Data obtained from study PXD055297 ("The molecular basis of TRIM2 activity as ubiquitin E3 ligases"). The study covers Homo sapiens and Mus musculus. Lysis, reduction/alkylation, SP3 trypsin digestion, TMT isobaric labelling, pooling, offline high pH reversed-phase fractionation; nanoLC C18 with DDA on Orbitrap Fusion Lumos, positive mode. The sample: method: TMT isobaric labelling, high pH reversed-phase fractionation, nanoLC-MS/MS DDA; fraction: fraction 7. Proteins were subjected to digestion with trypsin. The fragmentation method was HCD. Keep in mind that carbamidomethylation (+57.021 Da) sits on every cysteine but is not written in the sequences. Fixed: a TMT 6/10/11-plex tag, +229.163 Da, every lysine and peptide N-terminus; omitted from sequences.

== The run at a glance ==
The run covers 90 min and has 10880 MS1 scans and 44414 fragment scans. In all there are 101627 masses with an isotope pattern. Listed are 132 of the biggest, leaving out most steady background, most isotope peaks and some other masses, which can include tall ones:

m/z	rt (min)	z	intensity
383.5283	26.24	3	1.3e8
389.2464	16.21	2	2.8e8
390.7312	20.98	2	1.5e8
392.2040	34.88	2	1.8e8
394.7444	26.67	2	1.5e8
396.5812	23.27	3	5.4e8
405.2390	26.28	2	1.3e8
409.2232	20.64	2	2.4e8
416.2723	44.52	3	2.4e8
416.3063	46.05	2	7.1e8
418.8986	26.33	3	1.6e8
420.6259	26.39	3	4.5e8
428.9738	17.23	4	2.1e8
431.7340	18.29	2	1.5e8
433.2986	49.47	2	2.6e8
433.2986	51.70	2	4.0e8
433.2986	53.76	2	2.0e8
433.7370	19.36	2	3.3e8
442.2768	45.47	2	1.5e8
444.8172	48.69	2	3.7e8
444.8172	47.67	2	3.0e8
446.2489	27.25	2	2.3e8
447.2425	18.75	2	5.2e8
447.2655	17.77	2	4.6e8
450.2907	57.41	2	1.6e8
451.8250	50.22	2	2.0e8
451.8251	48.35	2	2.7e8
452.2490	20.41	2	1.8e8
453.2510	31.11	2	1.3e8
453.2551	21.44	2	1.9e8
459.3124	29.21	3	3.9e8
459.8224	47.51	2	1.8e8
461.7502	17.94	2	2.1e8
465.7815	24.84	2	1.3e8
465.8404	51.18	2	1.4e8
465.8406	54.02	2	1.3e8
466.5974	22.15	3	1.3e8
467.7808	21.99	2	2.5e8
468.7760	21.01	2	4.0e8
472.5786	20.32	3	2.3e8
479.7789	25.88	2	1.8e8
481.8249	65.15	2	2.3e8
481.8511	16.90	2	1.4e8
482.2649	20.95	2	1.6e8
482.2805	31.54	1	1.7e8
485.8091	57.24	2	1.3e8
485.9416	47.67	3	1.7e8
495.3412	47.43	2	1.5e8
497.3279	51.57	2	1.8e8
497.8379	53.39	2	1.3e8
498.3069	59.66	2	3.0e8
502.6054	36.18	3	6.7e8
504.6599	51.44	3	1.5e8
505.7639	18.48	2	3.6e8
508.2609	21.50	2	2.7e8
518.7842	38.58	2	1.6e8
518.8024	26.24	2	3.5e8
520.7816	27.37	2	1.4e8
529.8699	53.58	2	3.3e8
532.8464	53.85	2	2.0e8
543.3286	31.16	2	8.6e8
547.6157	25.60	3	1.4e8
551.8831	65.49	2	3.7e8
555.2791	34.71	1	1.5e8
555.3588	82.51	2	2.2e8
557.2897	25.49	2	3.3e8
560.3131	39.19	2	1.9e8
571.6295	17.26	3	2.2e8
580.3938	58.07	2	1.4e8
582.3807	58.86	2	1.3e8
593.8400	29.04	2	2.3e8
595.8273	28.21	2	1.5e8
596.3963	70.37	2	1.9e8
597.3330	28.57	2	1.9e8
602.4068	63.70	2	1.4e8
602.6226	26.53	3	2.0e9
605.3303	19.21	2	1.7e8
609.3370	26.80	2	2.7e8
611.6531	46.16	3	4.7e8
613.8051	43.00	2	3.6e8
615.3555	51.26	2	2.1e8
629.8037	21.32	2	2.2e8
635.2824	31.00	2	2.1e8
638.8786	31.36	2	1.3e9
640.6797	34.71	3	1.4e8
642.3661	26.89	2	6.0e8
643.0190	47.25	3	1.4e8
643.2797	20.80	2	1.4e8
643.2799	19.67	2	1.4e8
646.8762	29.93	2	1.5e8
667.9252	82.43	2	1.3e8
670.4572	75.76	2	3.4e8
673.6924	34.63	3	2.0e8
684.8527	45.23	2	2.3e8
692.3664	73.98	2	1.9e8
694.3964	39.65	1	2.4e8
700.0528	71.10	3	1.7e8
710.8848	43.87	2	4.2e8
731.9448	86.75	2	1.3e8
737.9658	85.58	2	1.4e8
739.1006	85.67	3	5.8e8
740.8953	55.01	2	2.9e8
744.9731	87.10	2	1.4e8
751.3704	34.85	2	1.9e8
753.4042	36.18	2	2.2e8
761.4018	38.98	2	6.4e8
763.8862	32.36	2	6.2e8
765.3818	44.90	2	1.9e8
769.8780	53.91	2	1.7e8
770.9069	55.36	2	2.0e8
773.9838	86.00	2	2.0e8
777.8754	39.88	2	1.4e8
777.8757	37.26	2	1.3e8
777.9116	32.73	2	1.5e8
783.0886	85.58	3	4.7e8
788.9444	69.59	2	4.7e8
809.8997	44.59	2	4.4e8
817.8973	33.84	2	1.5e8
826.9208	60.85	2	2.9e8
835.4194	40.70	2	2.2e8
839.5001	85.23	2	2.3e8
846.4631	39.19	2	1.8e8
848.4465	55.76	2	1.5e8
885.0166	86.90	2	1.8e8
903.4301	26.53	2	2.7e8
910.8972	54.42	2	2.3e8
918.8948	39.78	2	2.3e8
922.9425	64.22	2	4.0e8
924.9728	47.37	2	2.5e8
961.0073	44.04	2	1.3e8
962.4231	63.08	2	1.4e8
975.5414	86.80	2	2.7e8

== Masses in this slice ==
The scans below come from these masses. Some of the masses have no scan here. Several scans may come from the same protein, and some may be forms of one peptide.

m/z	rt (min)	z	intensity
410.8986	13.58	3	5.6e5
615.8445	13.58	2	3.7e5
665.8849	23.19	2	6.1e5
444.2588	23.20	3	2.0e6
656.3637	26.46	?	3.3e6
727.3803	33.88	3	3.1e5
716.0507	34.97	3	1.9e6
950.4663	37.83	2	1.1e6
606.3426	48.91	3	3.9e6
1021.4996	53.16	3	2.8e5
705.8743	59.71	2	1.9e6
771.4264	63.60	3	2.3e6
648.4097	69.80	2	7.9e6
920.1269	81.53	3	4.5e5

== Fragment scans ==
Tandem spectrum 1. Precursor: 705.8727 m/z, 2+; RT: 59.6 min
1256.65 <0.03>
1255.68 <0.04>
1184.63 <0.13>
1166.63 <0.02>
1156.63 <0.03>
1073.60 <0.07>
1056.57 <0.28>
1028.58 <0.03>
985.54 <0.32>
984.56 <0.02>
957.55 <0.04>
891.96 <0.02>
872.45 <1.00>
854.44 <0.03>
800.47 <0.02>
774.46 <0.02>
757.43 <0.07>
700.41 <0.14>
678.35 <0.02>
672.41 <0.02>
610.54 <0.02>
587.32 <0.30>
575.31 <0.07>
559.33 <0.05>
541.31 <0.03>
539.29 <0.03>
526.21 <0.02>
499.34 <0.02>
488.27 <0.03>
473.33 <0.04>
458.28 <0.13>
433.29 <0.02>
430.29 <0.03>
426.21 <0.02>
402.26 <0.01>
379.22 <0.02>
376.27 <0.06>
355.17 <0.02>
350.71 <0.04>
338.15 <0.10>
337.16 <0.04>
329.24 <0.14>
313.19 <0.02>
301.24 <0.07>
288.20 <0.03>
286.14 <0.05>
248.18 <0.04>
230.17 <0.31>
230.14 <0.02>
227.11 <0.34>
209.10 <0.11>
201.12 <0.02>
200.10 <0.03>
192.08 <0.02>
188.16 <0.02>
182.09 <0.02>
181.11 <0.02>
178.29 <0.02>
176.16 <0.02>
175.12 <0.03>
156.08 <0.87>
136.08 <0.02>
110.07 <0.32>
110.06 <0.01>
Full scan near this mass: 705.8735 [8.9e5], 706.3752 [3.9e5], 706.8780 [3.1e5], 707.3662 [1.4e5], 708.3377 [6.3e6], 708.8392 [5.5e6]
Best match: no confident match

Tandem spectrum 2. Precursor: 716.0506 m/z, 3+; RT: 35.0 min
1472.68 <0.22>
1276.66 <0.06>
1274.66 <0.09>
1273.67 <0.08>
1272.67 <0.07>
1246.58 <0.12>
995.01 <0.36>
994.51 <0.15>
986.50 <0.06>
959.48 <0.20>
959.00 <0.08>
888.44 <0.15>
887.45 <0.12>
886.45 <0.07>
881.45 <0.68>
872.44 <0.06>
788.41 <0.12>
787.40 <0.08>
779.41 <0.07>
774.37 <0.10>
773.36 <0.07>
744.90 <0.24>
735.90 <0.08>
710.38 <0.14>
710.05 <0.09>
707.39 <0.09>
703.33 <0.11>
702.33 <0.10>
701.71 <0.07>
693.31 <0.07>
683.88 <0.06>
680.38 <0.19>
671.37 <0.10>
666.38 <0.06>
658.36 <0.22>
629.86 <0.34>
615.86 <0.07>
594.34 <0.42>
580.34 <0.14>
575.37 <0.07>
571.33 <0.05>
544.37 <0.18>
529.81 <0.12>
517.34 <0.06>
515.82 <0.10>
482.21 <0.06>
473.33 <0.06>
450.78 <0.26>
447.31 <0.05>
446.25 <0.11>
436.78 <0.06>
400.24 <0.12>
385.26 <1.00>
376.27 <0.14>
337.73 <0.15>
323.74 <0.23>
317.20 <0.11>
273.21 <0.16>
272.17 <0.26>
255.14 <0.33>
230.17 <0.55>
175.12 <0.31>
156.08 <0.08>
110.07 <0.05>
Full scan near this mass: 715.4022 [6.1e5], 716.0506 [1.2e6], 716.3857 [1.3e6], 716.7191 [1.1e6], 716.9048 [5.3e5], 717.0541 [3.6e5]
Best match: SKPEGTEATESADLPR
Certainty: 0.99
Protein: Voltage-dependent N-type calcium channel subunit alpha-1B (Cacna1b, O55017)
Assigned peaks: 175.12 (y1) | 272.17 (y2) | 385.26 (y3) | 658.36 (y6) | 787.40 (y7) | 888.44 (y8) | 959.48 (y9) | 1246.58 (y12) | 1472.68 (y14) | 317.20 (b1) | 337.73 (b2++) | 450.78 (b4++) | 529.81 (b6++) | 594.34 (b7++) | 629.86 (b8++) | 680.38 (b9++) | 744.90 (b10++) | 788.41 (b11++) | 881.45 (b13++) | 255.14 (y2-NH3) | 671.37 (b9-H2O++) | 735.90 (b10-H2O++) | 779.41 (b11-H2O++) | 872.44 (b13-H2O++) | 710.05 (precursor-H2O+++) | 710.38 (precursor-NH3+++) | 230.17 (cleaved tag)

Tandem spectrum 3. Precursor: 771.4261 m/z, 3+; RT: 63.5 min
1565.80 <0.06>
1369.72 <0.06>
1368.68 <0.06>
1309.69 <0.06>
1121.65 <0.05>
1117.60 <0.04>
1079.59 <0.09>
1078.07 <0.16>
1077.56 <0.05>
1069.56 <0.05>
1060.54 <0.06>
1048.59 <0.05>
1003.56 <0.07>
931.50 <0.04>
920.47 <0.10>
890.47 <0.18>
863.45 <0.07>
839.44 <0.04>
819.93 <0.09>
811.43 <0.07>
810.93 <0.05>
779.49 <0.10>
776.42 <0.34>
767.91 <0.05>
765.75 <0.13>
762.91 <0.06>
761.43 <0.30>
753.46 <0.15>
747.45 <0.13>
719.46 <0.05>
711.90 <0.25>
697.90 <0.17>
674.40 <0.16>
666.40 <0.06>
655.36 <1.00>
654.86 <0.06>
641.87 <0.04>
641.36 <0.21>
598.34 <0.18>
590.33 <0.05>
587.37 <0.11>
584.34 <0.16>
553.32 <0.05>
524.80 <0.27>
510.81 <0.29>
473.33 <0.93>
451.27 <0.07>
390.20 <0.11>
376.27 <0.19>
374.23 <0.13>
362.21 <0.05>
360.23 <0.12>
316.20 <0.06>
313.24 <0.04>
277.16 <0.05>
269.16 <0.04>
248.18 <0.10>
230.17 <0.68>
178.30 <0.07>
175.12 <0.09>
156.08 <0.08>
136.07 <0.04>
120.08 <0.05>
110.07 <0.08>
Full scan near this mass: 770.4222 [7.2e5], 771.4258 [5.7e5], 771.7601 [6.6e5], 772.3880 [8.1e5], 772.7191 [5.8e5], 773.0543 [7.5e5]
Best match: CKPGFFNLESSNPK
Certainty: 0.99
Protein: Laminin subunit gamma-1 (Lamc1, P02468)
Assigned peaks: 376.27 (y1) | 473.33 (y2) | 587.37 (y3) | 674.40 (y4) | 761.43 (y5) | 890.47 (y6) | 1003.56 (y7) | 1117.60 (y8) | 1565.80 (y12) | 390.20 (b1) | 747.45 (b2) | 374.23 (b2++) | 451.27 (b4++) | 1048.59 (b5) | 524.80 (b5++) | 598.34 (b6++) | 1309.69 (b7) | 655.36 (b7++) | 711.90 (b8++) | 776.42 (b9++) | 819.93 (b10++) | 863.45 (b11++) | 920.47 (b12++) | 767.91 (b9-NH3++) | 810.93 (b10-H2O++) | 811.43 (b10-NH3++) | 362.21 (a1) | 719.46 (a2) | 765.75 (precursor-NH3+++) | 120.08 (imm. F) | 230.17 (cleaved tag)

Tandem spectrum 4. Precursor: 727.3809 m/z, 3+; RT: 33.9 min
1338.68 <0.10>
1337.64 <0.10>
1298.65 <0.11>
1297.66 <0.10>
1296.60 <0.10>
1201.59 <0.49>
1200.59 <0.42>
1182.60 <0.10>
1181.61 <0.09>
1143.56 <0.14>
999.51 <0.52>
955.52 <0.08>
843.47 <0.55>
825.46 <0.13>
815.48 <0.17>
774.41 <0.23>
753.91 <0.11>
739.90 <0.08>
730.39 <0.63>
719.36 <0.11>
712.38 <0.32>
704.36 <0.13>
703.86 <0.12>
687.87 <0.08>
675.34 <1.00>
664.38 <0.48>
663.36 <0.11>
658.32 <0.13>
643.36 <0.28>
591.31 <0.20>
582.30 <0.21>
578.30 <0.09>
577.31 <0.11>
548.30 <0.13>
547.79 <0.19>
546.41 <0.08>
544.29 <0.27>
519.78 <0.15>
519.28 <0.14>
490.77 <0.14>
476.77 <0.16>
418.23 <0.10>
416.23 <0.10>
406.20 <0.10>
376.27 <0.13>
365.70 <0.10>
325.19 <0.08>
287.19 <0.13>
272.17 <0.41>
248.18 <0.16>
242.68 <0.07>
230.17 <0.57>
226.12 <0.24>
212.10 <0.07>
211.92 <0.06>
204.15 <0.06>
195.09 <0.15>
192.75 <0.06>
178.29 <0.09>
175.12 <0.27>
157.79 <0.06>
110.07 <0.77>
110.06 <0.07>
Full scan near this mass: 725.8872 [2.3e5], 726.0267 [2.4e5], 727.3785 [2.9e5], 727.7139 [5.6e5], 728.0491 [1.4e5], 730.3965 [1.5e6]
Best match: GEQVSLHGGSPQVPATGSSR
Certainty: 0.99
Protein: MLX-interacting protein (Mlxip, Q2VPU4)
Assigned peaks: 175.12 (y1) | 675.34 (y7) | 774.41 (y8) | 999.51 (y10) | 1143.56 (y12) | 1200.59 (y13) | 287.19 (b1) | 416.23 (b2) | 544.29 (b3) | 643.36 (b4) | 730.39 (b5) | 843.47 (b6) | 490.77 (b7++) | 519.28 (b8++) | 547.79 (b9++) | 1181.61 (b10) | 591.31 (b10++) | 703.86 (b12++) | 658.32 (y7-NH3) | 1182.60 (y13-H2O) | 712.38 (b5-H2O) | 825.46 (b6-H2O) | 582.30 (b10-H2O++) | 815.48 (a6) | 195.09 (HG internal) | 226.12 (PQ internal) | 325.19 (PQV internal) | 110.07 (imm. H) | 230.17 (cleaved tag) | 704.36 (b12++ M+1) | 1201.59 (y13 M+1)

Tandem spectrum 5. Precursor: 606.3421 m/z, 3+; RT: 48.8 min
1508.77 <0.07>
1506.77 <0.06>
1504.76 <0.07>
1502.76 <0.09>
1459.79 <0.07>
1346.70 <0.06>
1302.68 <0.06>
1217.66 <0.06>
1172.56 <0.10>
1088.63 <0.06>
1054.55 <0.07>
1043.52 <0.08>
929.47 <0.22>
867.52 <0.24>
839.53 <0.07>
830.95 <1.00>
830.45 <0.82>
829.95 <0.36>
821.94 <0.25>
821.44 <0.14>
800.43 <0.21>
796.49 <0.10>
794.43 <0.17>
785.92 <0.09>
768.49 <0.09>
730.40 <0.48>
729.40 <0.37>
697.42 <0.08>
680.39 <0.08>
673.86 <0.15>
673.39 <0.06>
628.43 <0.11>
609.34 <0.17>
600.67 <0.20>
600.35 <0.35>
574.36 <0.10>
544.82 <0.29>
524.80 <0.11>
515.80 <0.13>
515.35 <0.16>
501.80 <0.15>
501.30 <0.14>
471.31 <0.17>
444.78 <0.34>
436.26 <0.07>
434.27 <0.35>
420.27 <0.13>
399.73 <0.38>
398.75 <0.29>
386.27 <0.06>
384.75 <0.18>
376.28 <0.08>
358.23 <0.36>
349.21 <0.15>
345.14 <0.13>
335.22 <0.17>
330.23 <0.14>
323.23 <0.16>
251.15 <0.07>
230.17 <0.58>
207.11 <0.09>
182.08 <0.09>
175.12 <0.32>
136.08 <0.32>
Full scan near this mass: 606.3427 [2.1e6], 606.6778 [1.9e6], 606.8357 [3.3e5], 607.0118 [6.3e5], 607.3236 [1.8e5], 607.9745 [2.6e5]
Best match: QLEEAENELKR
Certainty: 0.99
Protein: Laminin subunit gamma-1 (Lamc1, P02468)
Assigned peaks: 175.12 (y1) | 323.23 (y3++) | 444.78 (y5++) | 1088.63 (y7) | 544.82 (y7++) | 1217.66 (y8) | 609.34 (y8++) | 1346.70 (y9) | 673.86 (y9++) | 1459.79 (y10) | 730.40 (y10++) | 358.23 (b1) | 471.31 (b2) | 600.35 (b3) | 729.40 (b4) | 800.43 (b5) | 929.47 (b6) | 1043.52 (b7) | 1172.56 (b8) | 515.35 (y2-NH3) | 628.43 (y3-NH3) | 436.26 (y5-NH3++) | 330.23 (a1) | 600.67 (precursor-NH3+++) | 230.17 (cleaved tag)

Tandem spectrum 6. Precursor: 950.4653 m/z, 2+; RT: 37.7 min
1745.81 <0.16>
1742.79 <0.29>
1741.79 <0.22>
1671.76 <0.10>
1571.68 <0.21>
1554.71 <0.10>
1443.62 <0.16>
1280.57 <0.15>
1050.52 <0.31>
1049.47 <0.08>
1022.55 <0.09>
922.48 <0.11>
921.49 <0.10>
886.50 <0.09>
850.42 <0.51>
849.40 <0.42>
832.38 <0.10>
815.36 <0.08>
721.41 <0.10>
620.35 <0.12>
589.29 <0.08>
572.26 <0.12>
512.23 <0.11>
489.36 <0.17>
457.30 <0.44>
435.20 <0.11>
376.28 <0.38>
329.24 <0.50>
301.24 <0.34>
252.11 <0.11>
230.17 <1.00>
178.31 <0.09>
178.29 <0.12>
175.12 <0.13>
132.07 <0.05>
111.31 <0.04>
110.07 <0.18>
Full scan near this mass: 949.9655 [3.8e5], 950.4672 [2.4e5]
Best match: VQYTEAEPYHNYR as its M+1 isotope
Certainty: 0.99
Protein: Zinc finger CCCH domain-containing protein 18 (Zc3h18, Q0P678)
Assigned peaks: 175.12 (y1) | 589.29 (y4) | 849.40 (y6) | 1049.47 (y8) | 329.24 (b1) | 457.30 (b2) | 620.35 (b3) | 721.41 (b4) | 921.49 (b6) | 1050.52 (b7) | 435.20 (y3-NH3) | 572.26 (y4-NH3) | 832.38 (y6-NH3) | 301.24 (a1) | 252.11 (HN internal) | 512.23 (PYHN internal) | 110.07 (imm. H) | 230.17 (cleaved tag)

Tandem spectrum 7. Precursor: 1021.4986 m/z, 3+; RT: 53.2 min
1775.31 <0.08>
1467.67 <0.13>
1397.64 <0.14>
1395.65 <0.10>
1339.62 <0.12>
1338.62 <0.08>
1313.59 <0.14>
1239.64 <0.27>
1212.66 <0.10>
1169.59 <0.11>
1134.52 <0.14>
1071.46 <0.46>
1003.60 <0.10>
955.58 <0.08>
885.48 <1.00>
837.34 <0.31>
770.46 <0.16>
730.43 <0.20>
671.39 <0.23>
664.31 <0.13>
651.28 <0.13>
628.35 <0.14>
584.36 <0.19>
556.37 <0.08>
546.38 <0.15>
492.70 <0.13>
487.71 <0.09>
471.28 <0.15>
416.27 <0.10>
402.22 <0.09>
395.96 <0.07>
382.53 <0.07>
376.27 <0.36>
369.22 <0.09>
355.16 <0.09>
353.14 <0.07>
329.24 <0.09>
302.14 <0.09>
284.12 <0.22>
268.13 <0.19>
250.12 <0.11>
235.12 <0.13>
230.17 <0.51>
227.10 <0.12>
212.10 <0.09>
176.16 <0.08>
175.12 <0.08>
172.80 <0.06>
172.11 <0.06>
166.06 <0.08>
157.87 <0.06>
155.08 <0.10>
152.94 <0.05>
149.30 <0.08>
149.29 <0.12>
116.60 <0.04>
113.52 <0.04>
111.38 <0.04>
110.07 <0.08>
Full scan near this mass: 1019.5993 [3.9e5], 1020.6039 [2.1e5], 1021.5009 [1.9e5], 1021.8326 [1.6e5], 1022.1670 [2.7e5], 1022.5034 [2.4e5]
Best match: GPSLSVDPEGAPSTAAGPGLPHGEGSTACR as its M+1 isotope
Certainty: 0.90
Protein: Voltage-dependent N-type calcium channel subunit alpha-1B (Cacna1b, O55017)
Assigned peaks: 175.12 (y1) | 651.28 (y6) | 837.34 (y8) | 487.71 (y9++) | 1071.46 (y10) | 1338.62 (y13) | 1395.65 (y14) | 1339.62 (y28++) | 471.28 (b3) | 584.36 (b4) | 671.39 (b5) | 770.46 (b6) | 885.48 (b7) | 1239.64 (b11) | 556.37 (a4) | 212.10 (GPG internal) | 284.12 (PEG internal) | 302.14 (SVD internal) | 355.16 (PEGA internal) | 110.07 (imm. H) | 230.17 (cleaved tag)

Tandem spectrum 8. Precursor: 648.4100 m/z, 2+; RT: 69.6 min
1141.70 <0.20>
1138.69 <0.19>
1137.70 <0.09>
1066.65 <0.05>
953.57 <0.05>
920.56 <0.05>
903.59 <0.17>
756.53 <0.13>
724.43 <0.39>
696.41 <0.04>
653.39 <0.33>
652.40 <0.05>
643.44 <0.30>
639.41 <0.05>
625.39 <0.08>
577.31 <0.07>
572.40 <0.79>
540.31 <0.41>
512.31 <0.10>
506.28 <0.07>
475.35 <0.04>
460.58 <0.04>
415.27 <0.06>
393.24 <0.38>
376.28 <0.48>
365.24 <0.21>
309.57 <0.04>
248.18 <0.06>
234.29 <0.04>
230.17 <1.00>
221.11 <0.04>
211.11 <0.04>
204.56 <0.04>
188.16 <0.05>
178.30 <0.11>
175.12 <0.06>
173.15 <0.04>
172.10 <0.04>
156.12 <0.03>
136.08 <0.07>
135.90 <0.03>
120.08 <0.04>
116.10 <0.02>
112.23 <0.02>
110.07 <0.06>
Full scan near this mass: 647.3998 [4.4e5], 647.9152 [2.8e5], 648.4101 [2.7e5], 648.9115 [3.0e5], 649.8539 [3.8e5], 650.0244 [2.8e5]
Best match: YFIAPVK
Certainty: 0.99
Protein: Laminin subunit gamma-1 (Lamc1, P02468)
Assigned peaks: 376.28 (y1) | 475.35 (y2) | 572.40 (y3) | 643.44 (y4) | 756.53 (y5) | 903.59 (y6) | 393.24 (b1) | 540.31 (b2) | 653.39 (b3) | 724.43 (b4) | 365.24 (a1) | 512.31 (a2) | 625.39 (a3) | 639.41 (precursor-H2O++) | 120.08 (imm. F) | 136.08 (imm. Y) | 230.17 (cleaved tag)

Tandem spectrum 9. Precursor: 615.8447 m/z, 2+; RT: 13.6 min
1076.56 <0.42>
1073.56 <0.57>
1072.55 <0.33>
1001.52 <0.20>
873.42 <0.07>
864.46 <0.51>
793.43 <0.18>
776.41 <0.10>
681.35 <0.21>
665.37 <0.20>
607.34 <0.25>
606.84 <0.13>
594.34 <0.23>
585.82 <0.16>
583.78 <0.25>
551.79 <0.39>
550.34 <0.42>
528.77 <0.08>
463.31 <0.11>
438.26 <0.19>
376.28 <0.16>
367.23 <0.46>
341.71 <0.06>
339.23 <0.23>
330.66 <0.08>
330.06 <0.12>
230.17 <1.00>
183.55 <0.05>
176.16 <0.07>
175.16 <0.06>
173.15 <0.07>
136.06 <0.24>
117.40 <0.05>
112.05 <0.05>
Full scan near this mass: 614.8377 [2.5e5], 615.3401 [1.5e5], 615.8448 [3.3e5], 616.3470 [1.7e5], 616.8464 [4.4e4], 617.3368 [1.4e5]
Best match: HAQDSSK
Certainty: 0.99
Protein: Voltage-dependent N-type calcium channel subunit alpha-1B (Cacna1b, O55017)
Assigned peaks: 376.28 (y1) | 463.31 (y2) | 550.34 (y3) | 665.37 (y4) | 793.43 (y5) | 864.46 (y6) | 367.23 (b1) | 438.26 (b2) | 681.35 (b4) | 776.41 (y5-NH3) | 339.23 (a1) | 606.84 (precursor-H2O++) | 607.34 (precursor-NH3++) | 230.17 (cleaved tag)

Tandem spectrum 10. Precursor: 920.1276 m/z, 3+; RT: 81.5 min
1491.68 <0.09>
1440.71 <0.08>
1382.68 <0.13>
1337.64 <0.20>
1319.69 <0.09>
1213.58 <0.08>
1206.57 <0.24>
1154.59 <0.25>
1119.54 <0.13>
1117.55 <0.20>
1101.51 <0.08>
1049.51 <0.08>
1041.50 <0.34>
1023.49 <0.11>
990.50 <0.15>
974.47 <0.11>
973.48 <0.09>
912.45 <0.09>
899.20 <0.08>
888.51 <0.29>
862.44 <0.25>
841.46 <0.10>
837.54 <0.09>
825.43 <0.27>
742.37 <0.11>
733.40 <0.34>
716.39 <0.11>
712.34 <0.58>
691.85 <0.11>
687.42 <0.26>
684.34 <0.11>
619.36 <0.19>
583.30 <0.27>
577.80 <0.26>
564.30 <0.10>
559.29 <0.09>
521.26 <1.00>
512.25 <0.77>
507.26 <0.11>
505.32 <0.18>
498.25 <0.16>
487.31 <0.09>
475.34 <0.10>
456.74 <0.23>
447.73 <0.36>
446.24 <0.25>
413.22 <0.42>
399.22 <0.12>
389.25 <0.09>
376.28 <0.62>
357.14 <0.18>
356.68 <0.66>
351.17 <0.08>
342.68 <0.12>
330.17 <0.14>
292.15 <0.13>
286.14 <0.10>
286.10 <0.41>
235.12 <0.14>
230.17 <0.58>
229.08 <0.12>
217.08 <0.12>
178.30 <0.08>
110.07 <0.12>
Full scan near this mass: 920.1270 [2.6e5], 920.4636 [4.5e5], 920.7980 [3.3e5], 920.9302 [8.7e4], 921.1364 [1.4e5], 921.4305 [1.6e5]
Best match: SEHEISEIIDGLSEQENNEK
Certainty: 0.99
Protein: Nuclear receptor corepressor 1 (Ncor1, Q60974)
Assigned peaks: 376.28 (y1) | 505.32 (y2) | 619.36 (y3) | 733.40 (y4) | 862.44 (y5) | 990.50 (y6) | 1119.54 (y7) | 1206.57 (y8) | 446.24 (b2) | 583.30 (b3) | 292.15 (b3++) | 712.34 (b4) | 356.68 (b4++) | 825.43 (b5) | 413.22 (b5++) | 456.74 (b6++) | 1041.50 (b7) | 521.26 (b7++) | 1154.59 (b8) | 577.80 (b8++) | 1382.68 (b10) | 691.85 (b10++) | 487.31 (y2-H2O) | 973.48 (y6-NH3) | 447.73 (b6-H2O++) | 1023.49 (b7-H2O) | 512.25 (b7-H2O++) | 217.08 (SE internal) | 286.14 (IDG internal) | 330.17 (EIS internal) | 399.22 (IIDG internal) | 110.07 (imm. H) | 230.17 (cleaved tag)

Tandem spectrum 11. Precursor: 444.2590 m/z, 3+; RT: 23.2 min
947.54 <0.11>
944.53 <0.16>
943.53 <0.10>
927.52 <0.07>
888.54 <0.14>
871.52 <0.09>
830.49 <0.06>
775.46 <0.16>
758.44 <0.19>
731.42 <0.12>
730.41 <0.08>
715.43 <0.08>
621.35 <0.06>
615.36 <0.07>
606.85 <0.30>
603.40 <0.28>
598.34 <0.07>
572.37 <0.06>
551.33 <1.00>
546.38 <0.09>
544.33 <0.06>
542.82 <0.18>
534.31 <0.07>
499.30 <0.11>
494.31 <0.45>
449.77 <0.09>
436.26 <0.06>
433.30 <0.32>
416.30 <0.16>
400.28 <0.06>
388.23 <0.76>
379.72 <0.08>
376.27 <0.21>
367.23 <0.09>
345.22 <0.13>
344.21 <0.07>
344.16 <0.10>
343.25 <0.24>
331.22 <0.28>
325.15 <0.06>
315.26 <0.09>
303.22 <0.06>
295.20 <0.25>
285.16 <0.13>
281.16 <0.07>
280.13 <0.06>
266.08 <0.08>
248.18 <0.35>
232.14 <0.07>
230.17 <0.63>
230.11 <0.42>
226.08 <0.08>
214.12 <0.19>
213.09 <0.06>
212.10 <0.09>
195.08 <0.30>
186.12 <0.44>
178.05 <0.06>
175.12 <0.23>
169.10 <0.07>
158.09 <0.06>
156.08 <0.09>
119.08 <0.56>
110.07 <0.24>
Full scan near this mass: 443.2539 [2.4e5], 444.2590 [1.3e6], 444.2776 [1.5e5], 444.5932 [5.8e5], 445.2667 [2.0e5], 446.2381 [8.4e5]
Best match: GTEVVRDAVR
Certainty: 0.90
Protein: PTB domain-containing engulfment adapter protein 1 (Gulp1, Q8K2A1)
Assigned peaks: 175.12 (y1) | 943.53 (y8) | 388.23 (b2) | 871.52 (b6) | 436.26 (b6++) | 158.09 (y1-NH3) | 598.34 (b4-H2O) | 230.17 (cleaved tag)

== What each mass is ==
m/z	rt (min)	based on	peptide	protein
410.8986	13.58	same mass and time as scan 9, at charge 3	HAQDSSK	Cacna1b
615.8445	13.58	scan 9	HAQDSSK	Cacna1b
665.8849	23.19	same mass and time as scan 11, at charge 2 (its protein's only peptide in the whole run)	GTEVVRDAVR	Gulp1 (rests on one peptide)
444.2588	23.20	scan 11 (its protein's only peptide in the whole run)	GTEVVRDAVR	Gulp1 (rests on one peptide)
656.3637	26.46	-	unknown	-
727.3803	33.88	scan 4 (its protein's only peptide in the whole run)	GEQVSLHGGSPQVPATGSSR	Mlxip (rests on one peptide)
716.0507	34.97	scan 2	SKPEGTEATESADLPR	Cacna1b
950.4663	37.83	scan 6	VQYTEAEPYHNYR as its M+1 isotope	Zc3h18
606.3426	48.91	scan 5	QLEEAENELKR	Lamc1
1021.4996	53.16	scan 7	GPSLSVDPEGAPSTAAGPGLPHGEGSTACR as its M+1 isotope	Cacna1b
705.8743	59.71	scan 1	unknown	-
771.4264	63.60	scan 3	CKPGFFNLESSNPK	Lamc1
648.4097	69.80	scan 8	YFIAPVK	Lamc1
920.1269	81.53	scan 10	SEHEISEIIDGLSEQENNEK	Ncor1

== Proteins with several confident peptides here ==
- Scans 2, 7 and 9: 3 peptides of Voltage-dependent N-type calcium channel subunit alpha-1B (Cacna1b, O55017). These scans cover residues 834-849, 932-938 and 2060-2089 of its 2327 residues.
- Scans 3, 5 and 8: 3 peptides of Laminin subunit gamma-1 (Lamc1, P02468). These scans cover residues 475-488, 556-562 and 1465-1475 of its 1607 residues.